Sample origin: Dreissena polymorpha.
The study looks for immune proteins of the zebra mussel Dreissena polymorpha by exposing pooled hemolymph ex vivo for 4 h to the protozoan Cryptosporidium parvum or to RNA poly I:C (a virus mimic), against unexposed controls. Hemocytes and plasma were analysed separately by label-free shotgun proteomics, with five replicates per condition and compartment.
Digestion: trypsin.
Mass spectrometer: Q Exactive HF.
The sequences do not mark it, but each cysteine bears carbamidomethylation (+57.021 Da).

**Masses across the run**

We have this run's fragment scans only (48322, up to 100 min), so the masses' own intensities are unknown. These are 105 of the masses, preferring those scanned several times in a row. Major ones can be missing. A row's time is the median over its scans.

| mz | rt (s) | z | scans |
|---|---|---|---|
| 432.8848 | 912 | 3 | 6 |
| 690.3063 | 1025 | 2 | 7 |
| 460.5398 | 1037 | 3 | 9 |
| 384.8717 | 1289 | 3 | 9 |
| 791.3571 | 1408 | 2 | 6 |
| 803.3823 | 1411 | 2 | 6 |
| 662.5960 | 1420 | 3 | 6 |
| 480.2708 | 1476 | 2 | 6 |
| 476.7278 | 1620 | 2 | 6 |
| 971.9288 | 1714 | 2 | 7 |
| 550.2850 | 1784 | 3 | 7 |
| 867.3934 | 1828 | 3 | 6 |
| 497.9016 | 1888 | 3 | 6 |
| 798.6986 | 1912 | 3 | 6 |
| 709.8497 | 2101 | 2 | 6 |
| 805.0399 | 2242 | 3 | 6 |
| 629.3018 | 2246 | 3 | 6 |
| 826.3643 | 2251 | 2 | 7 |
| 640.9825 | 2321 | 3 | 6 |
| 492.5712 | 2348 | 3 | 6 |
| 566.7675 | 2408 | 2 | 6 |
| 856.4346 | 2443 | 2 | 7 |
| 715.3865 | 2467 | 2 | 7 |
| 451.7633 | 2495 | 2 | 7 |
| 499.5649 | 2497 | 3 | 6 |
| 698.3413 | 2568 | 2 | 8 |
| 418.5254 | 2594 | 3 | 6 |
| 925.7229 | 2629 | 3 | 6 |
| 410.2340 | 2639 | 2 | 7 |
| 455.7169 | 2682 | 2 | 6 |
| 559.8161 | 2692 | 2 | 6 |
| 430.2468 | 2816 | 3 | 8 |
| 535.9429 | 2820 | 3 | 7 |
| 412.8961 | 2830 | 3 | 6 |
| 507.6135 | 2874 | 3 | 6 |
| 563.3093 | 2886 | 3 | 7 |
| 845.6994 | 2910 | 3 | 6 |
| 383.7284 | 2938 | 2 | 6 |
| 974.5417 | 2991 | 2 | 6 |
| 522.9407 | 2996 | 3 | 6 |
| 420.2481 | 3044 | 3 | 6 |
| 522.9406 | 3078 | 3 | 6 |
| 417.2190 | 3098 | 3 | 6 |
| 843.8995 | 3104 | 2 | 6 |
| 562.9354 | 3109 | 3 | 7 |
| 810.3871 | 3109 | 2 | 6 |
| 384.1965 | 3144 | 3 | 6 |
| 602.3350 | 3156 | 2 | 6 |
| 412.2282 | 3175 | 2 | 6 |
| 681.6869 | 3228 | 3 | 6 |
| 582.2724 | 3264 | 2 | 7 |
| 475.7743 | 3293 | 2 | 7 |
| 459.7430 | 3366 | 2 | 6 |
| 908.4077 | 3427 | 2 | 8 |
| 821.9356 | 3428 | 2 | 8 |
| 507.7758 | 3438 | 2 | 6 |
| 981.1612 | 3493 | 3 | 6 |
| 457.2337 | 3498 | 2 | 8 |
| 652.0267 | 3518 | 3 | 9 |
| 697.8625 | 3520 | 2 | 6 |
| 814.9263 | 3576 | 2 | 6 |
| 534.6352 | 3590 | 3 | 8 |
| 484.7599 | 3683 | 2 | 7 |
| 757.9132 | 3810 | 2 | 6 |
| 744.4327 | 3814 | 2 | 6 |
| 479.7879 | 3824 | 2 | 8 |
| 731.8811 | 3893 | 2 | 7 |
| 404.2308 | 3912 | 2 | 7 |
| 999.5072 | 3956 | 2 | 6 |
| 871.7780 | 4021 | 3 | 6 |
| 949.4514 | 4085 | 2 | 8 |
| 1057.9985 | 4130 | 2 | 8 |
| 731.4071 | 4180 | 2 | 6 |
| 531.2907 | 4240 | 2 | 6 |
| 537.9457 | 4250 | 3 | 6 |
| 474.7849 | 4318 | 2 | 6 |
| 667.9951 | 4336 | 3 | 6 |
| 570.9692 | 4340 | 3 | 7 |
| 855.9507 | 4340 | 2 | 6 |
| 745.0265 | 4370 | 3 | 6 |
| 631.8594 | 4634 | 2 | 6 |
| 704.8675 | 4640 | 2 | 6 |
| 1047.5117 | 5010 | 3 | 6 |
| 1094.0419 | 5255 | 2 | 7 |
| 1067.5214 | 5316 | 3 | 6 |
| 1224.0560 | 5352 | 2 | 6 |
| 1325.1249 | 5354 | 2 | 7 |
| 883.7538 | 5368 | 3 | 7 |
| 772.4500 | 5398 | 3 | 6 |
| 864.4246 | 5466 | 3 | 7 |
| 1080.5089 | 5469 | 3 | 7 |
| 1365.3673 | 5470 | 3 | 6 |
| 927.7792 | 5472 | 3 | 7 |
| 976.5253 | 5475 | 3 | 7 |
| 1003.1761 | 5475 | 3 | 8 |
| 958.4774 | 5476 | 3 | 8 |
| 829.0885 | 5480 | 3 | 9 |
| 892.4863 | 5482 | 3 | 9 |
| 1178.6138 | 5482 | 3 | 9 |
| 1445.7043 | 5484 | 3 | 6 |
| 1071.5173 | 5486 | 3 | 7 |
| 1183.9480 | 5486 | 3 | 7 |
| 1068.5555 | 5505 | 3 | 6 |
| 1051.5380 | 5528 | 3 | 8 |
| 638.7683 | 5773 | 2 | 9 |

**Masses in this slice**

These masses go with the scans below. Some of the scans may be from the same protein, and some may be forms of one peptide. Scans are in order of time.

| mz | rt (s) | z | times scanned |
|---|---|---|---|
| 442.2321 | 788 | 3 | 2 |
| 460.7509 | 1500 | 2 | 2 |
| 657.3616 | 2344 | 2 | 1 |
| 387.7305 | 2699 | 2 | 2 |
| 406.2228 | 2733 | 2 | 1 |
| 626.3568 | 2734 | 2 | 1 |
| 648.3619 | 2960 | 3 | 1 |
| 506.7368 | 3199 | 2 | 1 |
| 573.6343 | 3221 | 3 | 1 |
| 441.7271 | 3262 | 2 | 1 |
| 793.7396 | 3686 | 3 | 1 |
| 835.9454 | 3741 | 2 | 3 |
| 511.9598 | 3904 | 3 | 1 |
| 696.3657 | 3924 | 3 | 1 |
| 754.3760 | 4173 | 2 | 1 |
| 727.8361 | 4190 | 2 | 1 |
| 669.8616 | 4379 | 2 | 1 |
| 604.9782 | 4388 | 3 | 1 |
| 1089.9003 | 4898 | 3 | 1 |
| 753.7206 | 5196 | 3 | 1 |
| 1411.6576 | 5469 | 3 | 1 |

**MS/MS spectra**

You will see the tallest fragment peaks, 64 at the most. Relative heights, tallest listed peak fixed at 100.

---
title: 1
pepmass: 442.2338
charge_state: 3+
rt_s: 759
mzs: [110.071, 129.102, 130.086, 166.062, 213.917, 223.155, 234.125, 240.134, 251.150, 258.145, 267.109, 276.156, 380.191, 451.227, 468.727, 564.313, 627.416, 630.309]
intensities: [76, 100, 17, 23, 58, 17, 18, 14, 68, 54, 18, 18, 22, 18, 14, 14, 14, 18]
Best candidate: LHEALNQKDEK (very strong)
Source protein: Sarcoplasmic calcium-binding protein (DPMN_026691, A0A9D4RCU4)
Fragment annotation: [(110.071, "H immonium"), (129.102, "y1-H2O"), (130.086, "y1-NH3"), (223.155, "a2"), (251.150, "b2"), (258.145, "y2-H2O"), (267.109, "internal HE"), (276.156, "y2"), (380.191, "b3"), (451.227, "b4"), (564.313, "b5"), (630.309, "y5-NH3")]

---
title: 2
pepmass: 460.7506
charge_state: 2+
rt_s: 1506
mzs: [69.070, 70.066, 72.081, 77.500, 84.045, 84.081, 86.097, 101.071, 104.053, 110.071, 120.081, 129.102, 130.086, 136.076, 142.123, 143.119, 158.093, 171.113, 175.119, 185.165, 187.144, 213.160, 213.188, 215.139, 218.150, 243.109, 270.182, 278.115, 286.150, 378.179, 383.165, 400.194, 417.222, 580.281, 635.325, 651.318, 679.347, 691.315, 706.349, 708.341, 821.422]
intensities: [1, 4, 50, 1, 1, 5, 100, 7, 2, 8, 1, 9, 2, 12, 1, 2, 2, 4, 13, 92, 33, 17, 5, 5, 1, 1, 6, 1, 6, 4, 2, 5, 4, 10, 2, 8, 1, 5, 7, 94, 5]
Best candidate: VIGAYNQR (very strong)
Source protein: Uncharacterized protein (DPMN_105037, A0A9D4HGB3)
Fragment annotation: [(72.081, "V immonium"), (84.045, "Q-NH3 immonium"), (86.097, "L/I immonium"), (101.071, "Q immonium"), (136.076, "Y immonium"), (143.119, "internal IG-CO"), (158.093, "y1-NH3"), (171.113, "internal IG"), (175.119, "y1"), (185.165, "a2"), (213.160, "b2"), (243.109, "internal NQ"), (270.182, "b3"), (278.115, "internal YN"), (286.150, "y2-NH3"), (400.194, "y3-NH3"), (417.222, "y3"), (580.281, "y4"), (651.318, "y5"), (691.315, "y6-NH3"), (708.341, "y6"), (821.422, "y7")]

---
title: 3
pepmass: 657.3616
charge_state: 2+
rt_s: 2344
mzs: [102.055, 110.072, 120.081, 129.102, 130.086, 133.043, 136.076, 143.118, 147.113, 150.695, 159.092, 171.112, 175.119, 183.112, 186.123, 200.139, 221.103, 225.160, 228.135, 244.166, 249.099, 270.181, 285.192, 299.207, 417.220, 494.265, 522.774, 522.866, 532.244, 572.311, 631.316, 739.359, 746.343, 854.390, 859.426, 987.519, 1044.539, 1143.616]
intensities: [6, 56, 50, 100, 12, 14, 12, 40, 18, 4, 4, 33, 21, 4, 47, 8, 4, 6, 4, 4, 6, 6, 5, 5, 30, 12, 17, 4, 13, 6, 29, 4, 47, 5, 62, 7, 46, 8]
Best candidate: GIVGKLDVDNGAR (very strong)
Source protein: Uncharacterized protein (DPMN_105041, A0A9D4K1K1)
Fragment annotation: [(143.118, "a2"), (171.112, "b2"), (175.119, "y1"), (186.123, "internal GK"), (270.181, "b3"), (285.192, "internal VGK"), (299.207, "internal GKL"), (417.220, "y4"), (494.265, "y9++"), (522.774, "y10++"), (532.244, "y5"), (572.311, "y11++"), (631.316, "y6"), (746.343, "y7"), (859.426, "y8"), (987.519, "y9"), (1044.539, "y10"), (1143.616, "y11")]

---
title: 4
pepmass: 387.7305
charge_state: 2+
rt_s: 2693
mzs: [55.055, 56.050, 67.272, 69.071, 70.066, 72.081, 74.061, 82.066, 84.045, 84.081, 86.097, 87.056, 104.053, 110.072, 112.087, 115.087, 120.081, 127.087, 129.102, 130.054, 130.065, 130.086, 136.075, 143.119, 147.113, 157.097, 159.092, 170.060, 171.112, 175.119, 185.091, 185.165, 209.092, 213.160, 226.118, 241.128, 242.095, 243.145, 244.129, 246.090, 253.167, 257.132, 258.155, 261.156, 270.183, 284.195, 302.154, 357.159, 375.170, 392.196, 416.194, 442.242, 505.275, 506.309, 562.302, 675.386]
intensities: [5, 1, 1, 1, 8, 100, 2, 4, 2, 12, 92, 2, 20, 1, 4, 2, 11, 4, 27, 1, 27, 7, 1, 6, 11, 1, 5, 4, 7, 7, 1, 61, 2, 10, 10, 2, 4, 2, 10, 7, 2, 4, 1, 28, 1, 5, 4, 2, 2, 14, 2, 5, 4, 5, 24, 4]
Best candidate: VLGLMNK (strong)
Source protein: Uncharacterized protein (DPMN_105037, A0A9D4HGB3)
Fragment annotation: [(72.081, "V immonium"), (84.081, "K-NH3 immonium"), (86.097, "L/I immonium"), (87.056, "N immonium"), (104.053, "M immonium"), (129.102, "y1-H2O"), (130.086, "y1-NH3"), (143.119, "internal LG-CO"), (147.113, "y1"), (171.112, "internal LG"), (185.165, "a2"), (213.160, "b2"), (243.145, "y2-H2O"), (244.129, "y2-NH3"), (246.090, "internal MN"), (261.156, "y2"), (270.183, "b3"), (284.195, "internal LGL"), (302.154, "internal GLM"), (375.170, "y3-NH3"), (392.196, "y3"), (416.194, "internal GLMN"), (505.275, "y4"), (562.302, "y5"), (675.386, "y6")]

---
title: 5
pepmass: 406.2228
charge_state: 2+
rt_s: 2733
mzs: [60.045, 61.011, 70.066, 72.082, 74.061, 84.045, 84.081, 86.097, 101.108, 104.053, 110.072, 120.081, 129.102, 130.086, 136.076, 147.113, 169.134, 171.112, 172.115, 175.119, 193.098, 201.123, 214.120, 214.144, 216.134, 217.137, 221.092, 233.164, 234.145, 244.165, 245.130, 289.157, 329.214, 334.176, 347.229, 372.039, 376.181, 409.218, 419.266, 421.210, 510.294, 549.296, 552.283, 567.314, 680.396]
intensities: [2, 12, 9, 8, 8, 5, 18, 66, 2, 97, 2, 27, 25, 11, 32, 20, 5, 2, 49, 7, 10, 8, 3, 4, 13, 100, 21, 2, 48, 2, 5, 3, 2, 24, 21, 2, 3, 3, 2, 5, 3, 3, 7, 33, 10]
Best candidate: MIGYLSK (very strong)
Source protein: Polyprotein (DPMN_187163, A0A9D4DR08)
Fragment annotation: [(60.045, "S immonium"), (84.081, "K-NH3 immonium"), (86.097, "L/I immonium"), (101.108, "K immonium"), (104.053, "M immonium"), (129.102, "y1-H2O"), (130.086, "y1-NH3"), (136.076, "Y immonium"), (147.113, "y1"), (171.112, "internal IG"), (193.098, "internal GY-CO"), (201.123, "internal LS"), (216.134, "y2-H2O"), (217.137, "a2"), (221.092, "internal GY"), (234.145, "y2"), (245.130, "b2"), (329.214, "y3-H2O"), (334.176, "internal IGY"), (347.229, "y3"), (421.210, "internal GYLS"), (510.294, "y4"), (567.314, "y5"), (680.396, "y6")]

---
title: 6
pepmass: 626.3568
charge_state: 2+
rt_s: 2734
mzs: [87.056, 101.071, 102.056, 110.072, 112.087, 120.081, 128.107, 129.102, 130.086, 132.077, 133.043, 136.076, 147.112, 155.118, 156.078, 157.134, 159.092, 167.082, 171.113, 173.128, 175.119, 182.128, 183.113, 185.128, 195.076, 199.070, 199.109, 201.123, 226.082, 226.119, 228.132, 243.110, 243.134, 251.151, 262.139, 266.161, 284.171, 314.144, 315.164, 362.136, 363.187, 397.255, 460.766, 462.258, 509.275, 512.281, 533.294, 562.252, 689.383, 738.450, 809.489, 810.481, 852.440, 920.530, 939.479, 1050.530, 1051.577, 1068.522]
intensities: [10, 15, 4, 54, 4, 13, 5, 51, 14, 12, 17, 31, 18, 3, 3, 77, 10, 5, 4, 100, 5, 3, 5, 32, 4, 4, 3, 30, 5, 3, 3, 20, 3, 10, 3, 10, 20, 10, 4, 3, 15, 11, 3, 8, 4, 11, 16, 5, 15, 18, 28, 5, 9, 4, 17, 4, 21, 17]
Best candidate: TVNQALLDLHK (very strong)
Source protein: Ferritin (DPMN_005114, A0A9D4RTK9)
Fragment annotation: [(87.056, "N immonium"), (101.071, "Q immonium"), (110.072, "H immonium"), (129.102, "y1-H2O"), (130.086, "y1-NH3"), (147.112, "y1"), (173.128, "a2"), (183.113, "b2-H2O"), (201.123, "b2"), (243.110, "internal NQ"), (251.151, "internal LH"), (266.161, "y2-H2O"), (284.171, "y2"), (314.144, "internal NQA"), (315.164, "b3"), (397.255, "y3"), (460.766, "y8-NH3++"), (512.281, "y4"), (738.450, "y6"), (809.489, "y7"), (1051.577, "y9")]
Another precursor seems to contribute: AIESYGVAVTDK (2+, m/z 626.82): b2 185.128, y2 262.139, y3 363.187, y4 462.258, y5 533.294, y7 689.383, y8 852.440, y9 939.479, y10 1068.522

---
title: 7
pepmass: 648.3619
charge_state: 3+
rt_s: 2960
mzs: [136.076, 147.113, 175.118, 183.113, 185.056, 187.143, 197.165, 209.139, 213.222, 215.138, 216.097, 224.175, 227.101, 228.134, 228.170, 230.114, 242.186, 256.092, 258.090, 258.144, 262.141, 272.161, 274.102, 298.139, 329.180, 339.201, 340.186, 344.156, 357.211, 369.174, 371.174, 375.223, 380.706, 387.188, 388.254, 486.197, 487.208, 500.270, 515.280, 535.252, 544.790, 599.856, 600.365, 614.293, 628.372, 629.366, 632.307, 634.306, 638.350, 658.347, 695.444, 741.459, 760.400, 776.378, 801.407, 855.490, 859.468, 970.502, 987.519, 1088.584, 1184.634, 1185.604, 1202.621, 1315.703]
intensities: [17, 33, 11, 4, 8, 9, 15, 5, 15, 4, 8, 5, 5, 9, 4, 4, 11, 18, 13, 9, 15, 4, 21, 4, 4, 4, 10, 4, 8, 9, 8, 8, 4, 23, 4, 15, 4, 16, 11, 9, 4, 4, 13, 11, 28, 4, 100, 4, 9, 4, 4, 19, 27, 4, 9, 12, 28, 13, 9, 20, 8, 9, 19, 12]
Best candidate: KLDSALLNTQVKPCLDK (very strong)
Source protein: Phosphatase PP2A regulatory subunit A/Splicing factor 3B subunit 1-like HEAT repeat domain-containing protein (DPMN_058194, A0A9D4C1Q3)
Fragment annotation: [(147.113, "y1"), (216.097, "internal NT"), (224.175, "b2-H2O"), (228.134, "internal LN"), (228.170, "internal VK"), (230.114, "internal TQ"), (242.186, "b2"), (256.092, "internal DSA-H2O"), (258.090, "internal PC"), (258.144, "b5++"), (262.141, "y2"), (272.161, "internal SAL"), (274.102, "internal DSA"), (329.180, "internal LNT"), (339.201, "b3-H2O"), (340.186, "b3-NH3"), (344.156, "internal NTQ"), (357.211, "b3"), (371.174, "internal PCL"), (375.223, "y3"), (380.706, "y6++"), (387.188, "internal LDSA"), (486.197, "internal PCLD"), (515.280, "b5"), (535.252, "y4"), (544.790, "y9++"), (614.293, "y5-H2O"), (628.372, "b6"), (632.307, "y5"), (658.347, "y11++"), (741.459, "b7"), (760.400, "y6"), (855.490, "b8"), (859.468, "y7"), (970.502, "y8-NH3"), (987.519, "y8"), (1088.584, "y9"), (1185.604, "y10-NH3"), (1202.621, "y10"), (1315.703, "y11")]

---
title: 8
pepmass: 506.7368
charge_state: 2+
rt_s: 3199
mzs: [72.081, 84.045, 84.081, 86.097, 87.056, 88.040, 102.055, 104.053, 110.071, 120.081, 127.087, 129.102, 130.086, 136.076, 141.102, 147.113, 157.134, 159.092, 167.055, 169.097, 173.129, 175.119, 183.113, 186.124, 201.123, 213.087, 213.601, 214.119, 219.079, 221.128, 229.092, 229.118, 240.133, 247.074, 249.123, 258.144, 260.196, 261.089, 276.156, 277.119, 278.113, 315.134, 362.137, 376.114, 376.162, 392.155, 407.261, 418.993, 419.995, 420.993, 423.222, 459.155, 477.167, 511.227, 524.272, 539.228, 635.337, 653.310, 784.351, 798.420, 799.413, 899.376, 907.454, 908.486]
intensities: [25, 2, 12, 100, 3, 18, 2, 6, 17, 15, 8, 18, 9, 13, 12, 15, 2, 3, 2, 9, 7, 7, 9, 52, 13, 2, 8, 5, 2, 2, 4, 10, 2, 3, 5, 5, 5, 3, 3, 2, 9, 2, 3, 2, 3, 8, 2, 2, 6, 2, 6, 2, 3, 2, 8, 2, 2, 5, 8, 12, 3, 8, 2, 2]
Best candidate: IDMETFEK (very strong)
Source protein: Fibrinogen C-terminal domain-containing protein (DPMN_165562, A0A9D4EXU6)
Fragment annotation: [(84.045, "E-H2O immonium"), (84.081, "K-NH3 immonium"), (86.097, "L/I immonium"), (88.040, "D immonium"), (102.055, "E immonium"), (104.053, "M immonium"), (120.081, "F immonium"), (129.102, "y1-H2O"), (130.086, "y1-NH3"), (147.113, "y1"), (201.123, "a2"), (229.118, "b2"), (258.144, "y2-H2O"), (276.156, "y2"), (362.137, "internal MET"), (376.114, "internal DME"), (423.222, "y3"), (477.167, "internal DMET"), (524.272, "y4"), (653.310, "y5"), (784.351, "y6"), (899.376, "y7")]

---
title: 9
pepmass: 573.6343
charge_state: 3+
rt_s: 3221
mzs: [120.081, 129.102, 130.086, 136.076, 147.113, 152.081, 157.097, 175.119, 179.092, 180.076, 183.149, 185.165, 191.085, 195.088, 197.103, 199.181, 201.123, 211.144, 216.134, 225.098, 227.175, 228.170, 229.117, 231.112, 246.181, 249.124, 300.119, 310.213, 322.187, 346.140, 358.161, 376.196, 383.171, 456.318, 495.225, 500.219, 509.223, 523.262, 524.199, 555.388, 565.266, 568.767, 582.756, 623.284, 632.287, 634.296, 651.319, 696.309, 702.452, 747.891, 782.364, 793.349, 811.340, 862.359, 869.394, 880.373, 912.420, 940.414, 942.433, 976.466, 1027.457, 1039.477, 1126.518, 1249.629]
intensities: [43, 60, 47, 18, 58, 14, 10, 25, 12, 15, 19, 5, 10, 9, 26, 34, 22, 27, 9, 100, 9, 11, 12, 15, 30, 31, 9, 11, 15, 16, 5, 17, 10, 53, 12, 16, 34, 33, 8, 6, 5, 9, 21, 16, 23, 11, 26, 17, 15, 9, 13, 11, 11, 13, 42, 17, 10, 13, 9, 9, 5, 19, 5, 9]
Best candidate: HSPSDLENHFVPLVK (very strong)
Source protein: Phosphatase PP2A regulatory subunit A/Splicing factor 3B subunit 1-like HEAT repeat domain-containing protein (DPMN_058194, A0A9D4C1Q3)
Fragment annotation: [(120.081, "F immonium"), (129.102, "y1-H2O"), (130.086, "y1-NH3"), (147.113, "y1"), (183.149, "internal PL-CO"), (197.103, "a2"), (201.123, "internal DL-CO"), (211.144, "internal PL"), (225.098, "b2"), (228.170, "y2-H2O"), (229.117, "internal DL"), (246.181, "y2"), (300.119, "internal PSD"), (310.213, "internal VPL"), (358.161, "internal DLE"), (456.318, "y4"), (500.219, "b9-H2O++"), (509.223, "b9++"), (555.388, "y5"), (582.756, "b10++"), (623.284, "b11-H2O++"), (632.287, "b11++"), (702.452, "y6"), (880.373, "b8")]

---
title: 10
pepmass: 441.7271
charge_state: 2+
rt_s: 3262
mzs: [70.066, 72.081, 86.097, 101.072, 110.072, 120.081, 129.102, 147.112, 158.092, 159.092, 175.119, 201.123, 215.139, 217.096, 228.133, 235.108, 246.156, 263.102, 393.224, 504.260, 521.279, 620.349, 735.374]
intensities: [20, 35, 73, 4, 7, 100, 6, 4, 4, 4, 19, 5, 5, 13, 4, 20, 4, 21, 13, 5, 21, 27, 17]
Best candidate: FDVQFAR (very strong)
Source protein: Multifunctional fusion protein (DPMN_190685, A0A9D3Y1P5)
Fragment annotation: [(72.081, "V immonium"), (101.072, "Q immonium"), (120.081, "F immonium"), (158.092, "y1-NH3"), (175.119, "y1"), (228.133, "internal VQ"), (235.108, "a2"), (246.156, "y2"), (263.102, "b2"), (393.224, "y3"), (504.260, "y4-NH3"), (521.279, "y4"), (620.349, "y5"), (735.374, "y6")]

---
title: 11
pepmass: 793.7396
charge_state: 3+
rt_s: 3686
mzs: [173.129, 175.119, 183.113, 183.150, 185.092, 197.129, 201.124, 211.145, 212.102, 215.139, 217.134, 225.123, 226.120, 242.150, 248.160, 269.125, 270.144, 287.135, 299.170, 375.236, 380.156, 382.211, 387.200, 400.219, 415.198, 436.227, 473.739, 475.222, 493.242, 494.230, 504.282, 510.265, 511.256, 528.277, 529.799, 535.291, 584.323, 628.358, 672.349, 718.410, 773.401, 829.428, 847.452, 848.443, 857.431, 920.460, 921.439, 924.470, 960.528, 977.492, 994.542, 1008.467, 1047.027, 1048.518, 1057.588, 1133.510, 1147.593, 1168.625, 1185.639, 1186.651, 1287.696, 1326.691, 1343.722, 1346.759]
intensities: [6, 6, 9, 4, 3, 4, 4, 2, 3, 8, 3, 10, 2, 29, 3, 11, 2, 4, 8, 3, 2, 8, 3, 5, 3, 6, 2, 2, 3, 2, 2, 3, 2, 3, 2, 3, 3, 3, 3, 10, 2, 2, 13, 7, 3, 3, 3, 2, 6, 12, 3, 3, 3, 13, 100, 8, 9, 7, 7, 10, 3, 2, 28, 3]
Best candidate: VTSPFTENKEVVAGFTHVGTMK (strong)
Source protein: Uncharacterized protein (DPMN_105037, A0A9D4HGB3)
Fragment annotation: [(173.129, "a2"), (183.113, "b2-H2O"), (201.124, "b2"), (270.144, "b3-H2O"), (387.200, "y7++"), (436.227, "y4"), (535.291, "y5"), (672.349, "y6"), (773.401, "y7"), (920.460, "y8"), (924.470, "y17++"), (977.492, "y9"), (1048.518, "y10"), (1147.593, "y11")]
Another precursor seems to contribute: LQGTQPIETLETVR (2+, m/z 792.94): y1 175.119, b2 242.150, b3 299.170, y3 375.236, b4 400.219, b5 528.277, y6 718.410, y7 847.452, y9 1057.588, y12 1343.722

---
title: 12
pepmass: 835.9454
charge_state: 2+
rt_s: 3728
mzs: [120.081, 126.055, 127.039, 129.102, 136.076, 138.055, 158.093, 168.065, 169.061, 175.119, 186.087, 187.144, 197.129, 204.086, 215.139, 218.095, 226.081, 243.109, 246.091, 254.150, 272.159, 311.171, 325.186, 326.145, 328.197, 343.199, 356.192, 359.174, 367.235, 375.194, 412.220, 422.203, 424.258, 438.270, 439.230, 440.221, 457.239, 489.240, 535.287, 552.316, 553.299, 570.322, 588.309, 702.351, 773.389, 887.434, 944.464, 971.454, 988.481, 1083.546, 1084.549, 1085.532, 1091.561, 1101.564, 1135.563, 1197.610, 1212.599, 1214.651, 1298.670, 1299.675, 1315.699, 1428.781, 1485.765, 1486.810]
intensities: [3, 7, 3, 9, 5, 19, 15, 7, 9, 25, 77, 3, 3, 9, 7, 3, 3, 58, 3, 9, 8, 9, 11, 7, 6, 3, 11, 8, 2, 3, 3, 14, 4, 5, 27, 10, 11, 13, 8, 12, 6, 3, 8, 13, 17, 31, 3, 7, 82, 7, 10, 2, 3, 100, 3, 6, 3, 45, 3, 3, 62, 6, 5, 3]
Best candidate: NAGLTILTNANVNAER (moderate)
Fragment annotation: [(158.093, "a2"), (169.061, "b2-NH3"), (175.119, "y1"), (186.087, "b2"), (187.144, "internal LT-CO"), (197.129, "internal LT-H2O"), (215.139, "internal LT"), (226.081, "b3-NH3"), (243.109, "b3"), (254.150, "internal GLT-H2O"), (272.159, "internal GLT"), (328.197, "a4"), (343.199, "internal AGLT"), (356.192, "b4"), (375.194, "y3"), (439.230, "b5-H2O"), (457.239, "b5"), (489.240, "y4"), (552.316, "b6-H2O"), (553.299, "b6-NH3"), (570.322, "b6"), (588.309, "y5"), (702.351, "y6"), (773.389, "y7"), (887.434, "y8"), (971.454, "y9-NH3"), (988.481, "y9"), (1083.546, "y10-H2O"), (1084.549, "y10-NH3"), (1101.564, "y10"), (1197.610, "y11-NH3"), (1214.651, "y11"), (1298.670, "y12-NH3"), (1299.675, "y12-NH3 isotope"), (1315.699, "y12"), (1428.781, "y13")]

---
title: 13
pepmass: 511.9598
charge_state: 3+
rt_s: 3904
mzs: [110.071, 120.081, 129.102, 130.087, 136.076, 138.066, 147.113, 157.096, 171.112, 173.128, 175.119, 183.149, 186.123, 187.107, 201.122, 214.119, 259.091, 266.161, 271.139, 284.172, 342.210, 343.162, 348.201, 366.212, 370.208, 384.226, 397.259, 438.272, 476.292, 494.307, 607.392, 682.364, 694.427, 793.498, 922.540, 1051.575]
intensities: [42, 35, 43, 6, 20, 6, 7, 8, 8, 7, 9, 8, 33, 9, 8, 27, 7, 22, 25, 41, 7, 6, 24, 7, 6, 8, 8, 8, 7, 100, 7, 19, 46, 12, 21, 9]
Best candidate: LGVNVEEVSLPLHK (very strong)
Source protein: Amidase domain-containing protein (DPMN_010355, A0A9D4S0W2)
Fragment annotation: [(110.071, "H immonium"), (129.102, "y1-H2O"), (130.087, "y1-NH3"), (147.113, "y1"), (157.096, "internal GV"), (171.112, "b2"), (173.128, "internal SL-CO"), (186.123, "internal VN-CO"), (187.107, "internal VS"), (201.122, "internal SL"), (214.119, "internal VN"), (259.091, "internal EE"), (266.161, "y2-H2O"), (271.139, "internal GVN"), (284.172, "y2"), (343.162, "internal NVE"), (348.201, "internal PLH"), (366.212, "b4-H2O"), (370.208, "internal GVNV"), (384.226, "b4"), (397.259, "y3"), (494.307, "y4"), (607.392, "y5"), (694.427, "y6"), (793.498, "y7"), (922.540, "y8"), (1051.575, "y9")]

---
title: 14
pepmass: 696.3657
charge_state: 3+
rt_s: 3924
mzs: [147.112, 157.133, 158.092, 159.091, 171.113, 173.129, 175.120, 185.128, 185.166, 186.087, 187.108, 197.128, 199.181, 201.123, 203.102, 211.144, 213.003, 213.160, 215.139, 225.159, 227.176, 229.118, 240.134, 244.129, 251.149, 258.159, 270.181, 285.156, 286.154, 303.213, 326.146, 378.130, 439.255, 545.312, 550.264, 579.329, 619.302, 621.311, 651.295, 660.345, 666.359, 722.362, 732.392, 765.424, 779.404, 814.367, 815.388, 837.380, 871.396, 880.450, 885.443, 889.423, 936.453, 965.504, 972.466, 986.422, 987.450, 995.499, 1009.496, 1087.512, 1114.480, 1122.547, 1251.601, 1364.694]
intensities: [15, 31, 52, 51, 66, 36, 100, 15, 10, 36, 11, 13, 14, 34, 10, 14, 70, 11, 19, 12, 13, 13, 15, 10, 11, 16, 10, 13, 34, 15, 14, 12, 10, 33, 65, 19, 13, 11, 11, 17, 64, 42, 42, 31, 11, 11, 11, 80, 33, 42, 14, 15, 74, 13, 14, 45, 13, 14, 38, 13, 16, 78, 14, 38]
Best candidate: NAVTSHILEIEDVSFEKR (very strong)
Source protein: Neurotransmitter-gated ion-channel ligand-binding domain-containing protein (DPMN_069914, A0A9D4BVA7)
Fragment annotation: [(158.092, "a2"), (175.120, "y1"), (186.087, "b2"), (285.156, "b3"), (303.213, "y2"), (326.146, "internal TSH"), (579.329, "y4"), (666.359, "y5"), (765.424, "y6"), (880.450, "y7"), (965.504, "b9"), (1009.496, "y8"), (1251.601, "y10"), (1364.694, "y11")]

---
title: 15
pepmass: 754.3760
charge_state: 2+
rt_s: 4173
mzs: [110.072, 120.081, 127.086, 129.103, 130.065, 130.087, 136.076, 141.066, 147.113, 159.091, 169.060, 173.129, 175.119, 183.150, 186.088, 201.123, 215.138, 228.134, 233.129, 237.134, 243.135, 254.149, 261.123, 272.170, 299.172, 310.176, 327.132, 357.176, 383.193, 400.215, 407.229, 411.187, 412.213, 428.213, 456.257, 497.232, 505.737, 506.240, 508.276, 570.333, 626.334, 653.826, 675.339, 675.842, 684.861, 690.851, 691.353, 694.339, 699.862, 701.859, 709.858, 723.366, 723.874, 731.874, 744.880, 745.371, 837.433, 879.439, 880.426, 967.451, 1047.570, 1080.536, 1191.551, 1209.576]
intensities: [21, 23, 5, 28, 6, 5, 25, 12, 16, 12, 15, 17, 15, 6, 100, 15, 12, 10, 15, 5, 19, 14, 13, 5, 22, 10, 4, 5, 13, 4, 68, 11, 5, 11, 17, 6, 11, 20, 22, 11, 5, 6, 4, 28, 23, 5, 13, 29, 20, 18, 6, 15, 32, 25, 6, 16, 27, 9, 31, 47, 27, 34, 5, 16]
Best candidate: ANLELSWGETPYK (very strong)
Source protein: Uncharacterized protein (DPMN_105037, A0A9D4HGB3)
Fragment annotation: [(129.103, "y1-H2O"), (130.087, "y1-NH3"), (136.076, "Y immonium"), (147.113, "y1"), (159.091, "W immonium"), (169.060, "b2-NH3"), (173.129, "internal LS-CO"), (186.088, "b2"), (201.123, "internal LS"), (215.138, "internal LE-CO"), (228.134, "internal NL"), (233.129, "internal PY-CO"), (243.135, "internal LE"), (261.123, "internal PY"), (299.172, "b3"), (310.176, "y2"), (357.176, "internal NLE"), (407.229, "y3"), (411.187, "b4-NH3"), (428.213, "b4"), (508.276, "y4"), (694.339, "y6"), (709.858, "y12-H2O++"), (745.371, "prec-H2O++"), (880.426, "y7"), (967.451, "y8"), (1080.536, "y9"), (1209.576, "y10")]

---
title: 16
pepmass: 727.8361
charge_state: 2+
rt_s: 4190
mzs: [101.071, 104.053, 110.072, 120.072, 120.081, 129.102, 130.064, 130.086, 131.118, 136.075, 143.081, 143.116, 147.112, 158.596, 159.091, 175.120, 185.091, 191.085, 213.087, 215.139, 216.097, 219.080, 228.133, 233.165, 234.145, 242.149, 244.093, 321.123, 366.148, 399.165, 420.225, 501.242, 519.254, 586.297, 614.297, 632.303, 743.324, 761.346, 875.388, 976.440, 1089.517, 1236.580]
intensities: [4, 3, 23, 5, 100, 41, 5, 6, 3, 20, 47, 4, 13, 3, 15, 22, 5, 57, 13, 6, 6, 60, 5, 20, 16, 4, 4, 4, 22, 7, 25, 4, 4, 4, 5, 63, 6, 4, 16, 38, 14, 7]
Best candidate: SMFLTNEPDWSK (very strong)
Source protein: Sarcoplasmic calcium-binding protein (DPMN_026691, A0A9D4RCU4)
Fragment annotation: [(104.053, "M immonium"), (120.081, "F immonium"), (129.102, "y1-H2O"), (130.086, "y1-NH3"), (147.112, "y1"), (159.091, "W immonium"), (185.091, "internal PD-CO"), (191.085, "a2"), (213.087, "internal PD"), (215.139, "internal LT"), (216.097, "internal TN"), (219.080, "b2"), (234.145, "y2"), (244.093, "internal NE"), (366.148, "b3"), (399.165, "internal PDW"), (420.225, "y3"), (614.297, "y5-H2O"), (632.303, "y5"), (761.346, "y6"), (875.388, "y7"), (976.440, "y8"), (1089.517, "y9"), (1236.580, "y10")]

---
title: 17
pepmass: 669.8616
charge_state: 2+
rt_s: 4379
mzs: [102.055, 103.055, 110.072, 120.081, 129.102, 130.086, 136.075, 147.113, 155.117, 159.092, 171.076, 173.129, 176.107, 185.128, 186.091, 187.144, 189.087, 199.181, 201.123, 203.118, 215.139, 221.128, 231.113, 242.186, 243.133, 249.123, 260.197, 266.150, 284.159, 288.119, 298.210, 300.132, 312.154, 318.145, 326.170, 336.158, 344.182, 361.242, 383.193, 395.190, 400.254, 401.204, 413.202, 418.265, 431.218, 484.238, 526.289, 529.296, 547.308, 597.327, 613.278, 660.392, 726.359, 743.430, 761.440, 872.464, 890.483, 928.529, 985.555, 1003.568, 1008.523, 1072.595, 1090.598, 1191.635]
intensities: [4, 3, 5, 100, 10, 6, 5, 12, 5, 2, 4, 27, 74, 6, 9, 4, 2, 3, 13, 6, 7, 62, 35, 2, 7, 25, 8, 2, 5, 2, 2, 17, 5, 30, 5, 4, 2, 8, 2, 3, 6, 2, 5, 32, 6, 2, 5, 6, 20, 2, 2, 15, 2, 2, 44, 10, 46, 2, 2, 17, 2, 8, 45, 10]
Best candidate: FTSLETLEGTLK (very strong)
Source protein: Uncharacterized protein (DPMN_105037, A0A9D4HGB3)
Fragment annotation: [(102.055, "E immonium"), (120.081, "F immonium"), (129.102, "y1-H2O"), (130.086, "y1-NH3"), (147.113, "y1"), (171.076, "internal TS-H2O"), (173.129, "internal SL-CO"), (187.144, "internal TL-CO"), (189.087, "internal TS"), (201.123, "internal SL"), (215.139, "internal TL"), (221.128, "a2"), (231.113, "b2-H2O"), (242.186, "y2-H2O"), (243.133, "internal LE"), (249.123, "b2"), (260.197, "y2"), (288.119, "internal EGT"), (318.145, "b3-H2O"), (326.170, "internal LET-H2O"), (336.158, "b3"), (344.182, "internal LET"), (361.242, "y3"), (400.254, "y4-H2O"), (401.204, "internal TLEG"), (418.265, "y4"), (529.296, "y5-H2O"), (547.308, "y5"), (660.392, "y6"), (743.430, "y7-H2O"), (761.440, "y7"), (872.464, "y8-H2O"), (890.483, "y8"), (985.555, "y9-H2O"), (1003.568, "y9"), (1072.595, "y10-H2O"), (1090.598, "y10"), (1191.635, "y11")]

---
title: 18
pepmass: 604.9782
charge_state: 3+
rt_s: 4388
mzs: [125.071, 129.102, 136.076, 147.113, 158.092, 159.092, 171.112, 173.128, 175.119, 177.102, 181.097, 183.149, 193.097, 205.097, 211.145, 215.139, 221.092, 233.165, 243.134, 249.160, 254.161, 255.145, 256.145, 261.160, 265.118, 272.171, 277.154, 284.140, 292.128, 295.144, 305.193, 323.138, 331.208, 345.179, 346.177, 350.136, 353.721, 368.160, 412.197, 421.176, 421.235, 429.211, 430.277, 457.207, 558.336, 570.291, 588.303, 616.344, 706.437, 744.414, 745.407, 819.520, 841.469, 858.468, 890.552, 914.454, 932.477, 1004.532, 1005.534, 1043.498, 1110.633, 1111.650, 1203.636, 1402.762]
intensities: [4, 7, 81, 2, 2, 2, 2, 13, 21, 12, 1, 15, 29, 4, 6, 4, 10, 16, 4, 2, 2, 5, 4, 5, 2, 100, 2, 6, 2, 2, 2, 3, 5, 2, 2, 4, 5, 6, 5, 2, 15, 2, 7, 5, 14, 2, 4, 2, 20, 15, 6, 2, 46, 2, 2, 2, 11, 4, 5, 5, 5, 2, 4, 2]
Best candidate: GYFIEPTFLETKDPR (very strong)
Source protein: Multifunctional fusion protein (DPMN_190685, A0A9D3Y1P5)
Fragment annotation: [(136.076, "Y immonium"), (158.092, "y1-NH3"), (175.119, "y1"), (193.097, "a2"), (215.139, "internal IE-CO"), (221.092, "b2"), (233.165, "internal FI-CO"), (243.134, "internal IE"), (254.161, "y2-H2O"), (255.145, "y2-NH3"), (261.160, "internal FI"), (272.171, "y2"), (345.179, "internal TKD"), (346.177, "internal PTF"), (368.160, "b3"), (588.303, "internal PTFLE"), (616.344, "y5"), (858.468, "y7"), (1005.534, "y8"), (1203.636, "y10")]

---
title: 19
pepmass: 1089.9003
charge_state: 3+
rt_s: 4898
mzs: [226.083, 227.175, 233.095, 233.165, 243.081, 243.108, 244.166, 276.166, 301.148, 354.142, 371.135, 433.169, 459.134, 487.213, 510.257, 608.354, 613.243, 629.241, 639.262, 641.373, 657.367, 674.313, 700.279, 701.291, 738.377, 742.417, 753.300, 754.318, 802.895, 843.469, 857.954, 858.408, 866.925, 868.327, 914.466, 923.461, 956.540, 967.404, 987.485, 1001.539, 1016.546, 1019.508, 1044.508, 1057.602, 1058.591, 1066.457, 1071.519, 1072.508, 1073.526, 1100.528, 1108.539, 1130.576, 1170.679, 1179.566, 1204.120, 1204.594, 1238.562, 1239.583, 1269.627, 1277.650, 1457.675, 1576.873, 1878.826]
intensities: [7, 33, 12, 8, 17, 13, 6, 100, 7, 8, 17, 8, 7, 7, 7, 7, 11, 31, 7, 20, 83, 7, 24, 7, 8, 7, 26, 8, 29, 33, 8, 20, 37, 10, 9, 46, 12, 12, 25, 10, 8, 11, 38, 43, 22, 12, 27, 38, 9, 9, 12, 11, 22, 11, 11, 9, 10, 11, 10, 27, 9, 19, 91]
Best candidate: ILADSNVFFNDFGLHDYKITITTPIQGAR selected as M+1 (strong)
Source protein: Uncharacterized protein (DPMN_105037, A0A9D4HGB3)
Fragment annotation: [(227.175, "b2"), (641.373, "y6"), (742.417, "y7"), (843.469, "y8"), (956.540, "y9"), (1057.602, "y10"), (1130.576, "y20++"), (1170.679, "y11"), (1204.120, "y21++"), (1277.650, "y22++"), (1576.873, "y14")]

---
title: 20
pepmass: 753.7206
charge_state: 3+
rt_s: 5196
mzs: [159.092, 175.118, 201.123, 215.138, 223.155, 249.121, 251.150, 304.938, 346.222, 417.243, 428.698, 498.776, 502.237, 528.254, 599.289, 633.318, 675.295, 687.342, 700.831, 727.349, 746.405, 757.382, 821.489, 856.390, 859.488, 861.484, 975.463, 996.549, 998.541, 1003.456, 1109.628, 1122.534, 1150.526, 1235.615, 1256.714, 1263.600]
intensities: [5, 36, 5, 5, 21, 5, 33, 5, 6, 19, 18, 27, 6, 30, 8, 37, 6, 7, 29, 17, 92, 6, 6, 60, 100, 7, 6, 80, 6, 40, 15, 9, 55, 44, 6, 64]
Best candidate: RQQDAQEFFLHLLSELER (very strong)
Source protein: ubiquitinyl hydrolase 1 (DPMN_125927, A0A9D4GZ72)
Fragment annotation: [(175.118, "y1"), (201.123, "internal LS"), (223.155, "internal LH-CO"), (251.150, "internal LH"), (417.243, "y3"), (428.698, "b7++"), (498.776, "y8++"), (502.237, "b8++"), (528.254, "b4"), (599.289, "b5"), (633.318, "y5"), (700.831, "b11++"), (727.349, "b6"), (746.405, "y6"), (757.382, "b12++"), (856.390, "b7"), (859.488, "y7"), (975.463, "a8"), (996.549, "y8"), (1003.456, "b8"), (1109.628, "y9"), (1122.534, "a9"), (1150.526, "b9"), (1235.615, "a10"), (1256.714, "y10"), (1263.600, "b10")]

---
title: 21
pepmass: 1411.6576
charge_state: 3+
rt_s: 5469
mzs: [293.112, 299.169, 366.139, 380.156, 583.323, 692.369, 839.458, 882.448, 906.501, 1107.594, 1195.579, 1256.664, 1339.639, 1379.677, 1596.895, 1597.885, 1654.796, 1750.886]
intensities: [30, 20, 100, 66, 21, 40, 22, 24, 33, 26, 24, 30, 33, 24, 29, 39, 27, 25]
Best candidate: no reliable match

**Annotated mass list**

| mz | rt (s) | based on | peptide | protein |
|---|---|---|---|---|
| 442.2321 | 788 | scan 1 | LHEALNQKDEK | Sarcoplasmic calcium-binding protein (A0A9D4RCU4) |
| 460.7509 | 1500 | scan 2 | VIGAYNQR | Uncharacterized protein (A0A9D4HGB3) |
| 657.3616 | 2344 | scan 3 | GIVGKLDVDNGAR | Uncharacterized protein (A0A9D4K1K1) |
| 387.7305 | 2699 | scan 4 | VLGLMNK | Uncharacterized protein (A0A9D4HGB3) |
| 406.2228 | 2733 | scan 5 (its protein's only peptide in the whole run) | MIGYLSK | Polyprotein (A0A9D4DR08) (rests on one peptide) |
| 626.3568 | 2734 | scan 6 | TVNQALLDLHK | Ferritin (A0A9D4RTK9) |
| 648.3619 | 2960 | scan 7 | KLDSALLNTQVKPCLDK | Phosphatase PP2A regulatory subunit A/Splicing factor 3B subunit 1-like HEAT repeat domain-containing protein (A0A9D4C1Q3) |
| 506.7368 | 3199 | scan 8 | IDMETFEK | Fibrinogen C-terminal domain-containing protein (A0A9D4EXU6) |
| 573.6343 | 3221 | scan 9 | HSPSDLENHFVPLVK | Phosphatase PP2A regulatory subunit A/Splicing factor 3B subunit 1-like HEAT repeat domain-containing protein (A0A9D4C1Q3) |
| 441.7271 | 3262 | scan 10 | FDVQFAR | Multifunctional fusion protein (A0A9D3Y1P5) |
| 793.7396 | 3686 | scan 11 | VTSPFTENKEVVAGFTHVGTMK | Uncharacterized protein (A0A9D4HGB3) |
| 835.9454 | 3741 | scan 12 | NAGLTILTNANVNAER (uncertain) | - |
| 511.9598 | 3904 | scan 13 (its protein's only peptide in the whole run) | LGVNVEEVSLPLHK | Amidase domain-containing protein (A0A9D4S0W2) (rests on one peptide) |
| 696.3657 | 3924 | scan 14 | NAVTSHILEIEDVSFEKR | Neurotransmitter-gated ion-channel ligand-binding domain-containing protein (A0A9D4BVA7) |
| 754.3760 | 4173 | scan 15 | ANLELSWGETPYK | Uncharacterized protein (A0A9D4HGB3) |
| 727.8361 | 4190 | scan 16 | SMFLTNEPDWSK | Sarcoplasmic calcium-binding protein (A0A9D4RCU4) |
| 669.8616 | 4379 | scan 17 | FTSLETLEGTLK | Uncharacterized protein (A0A9D4HGB3) |
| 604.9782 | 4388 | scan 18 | GYFIEPTFLETKDPR | Multifunctional fusion protein (A0A9D3Y1P5) |
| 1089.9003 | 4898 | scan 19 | ILADSNVFFNDFGLHDYKITITTPIQGAR selected as M+1 | Uncharacterized protein (A0A9D4HGB3) |
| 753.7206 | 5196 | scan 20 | RQQDAQEFFLHLLSELER | ubiquitinyl hydrolase 1 (A0A9D4GZ72) |
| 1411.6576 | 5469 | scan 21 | no label | - |

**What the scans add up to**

- Scans 1 and 16: 2 peptides of Sarcoplasmic calcium-binding protein (DPMN_026691, A0A9D4RCU4). These scans cover residues 62-73 and 126-136 of its 187 residues.
- Scans 2, 4, 11, 15, 17 and 19: 6 peptides of Uncharacterized protein (DPMN_105037, A0A9D4HGB3). These scans cover residues 115-122, 442-448, 589-630 and 779-812 of its 857 residues.
- Scans 7 and 9: 2 peptides of Phosphatase PP2A regulatory subunit A/Splicing factor 3B subunit 1-like HEAT repeat domain-containing protein (DPMN_058194, A0A9D4C1Q3). These scans cover residues 161-175 and 592-608 of its 631 residues.
- Scans 10 and 18: 2 peptides of Multifunctional fusion protein (DPMN_190685, A0A9D3Y1P5). These scans cover residues 175-181 and 429-443 of its 585 residues.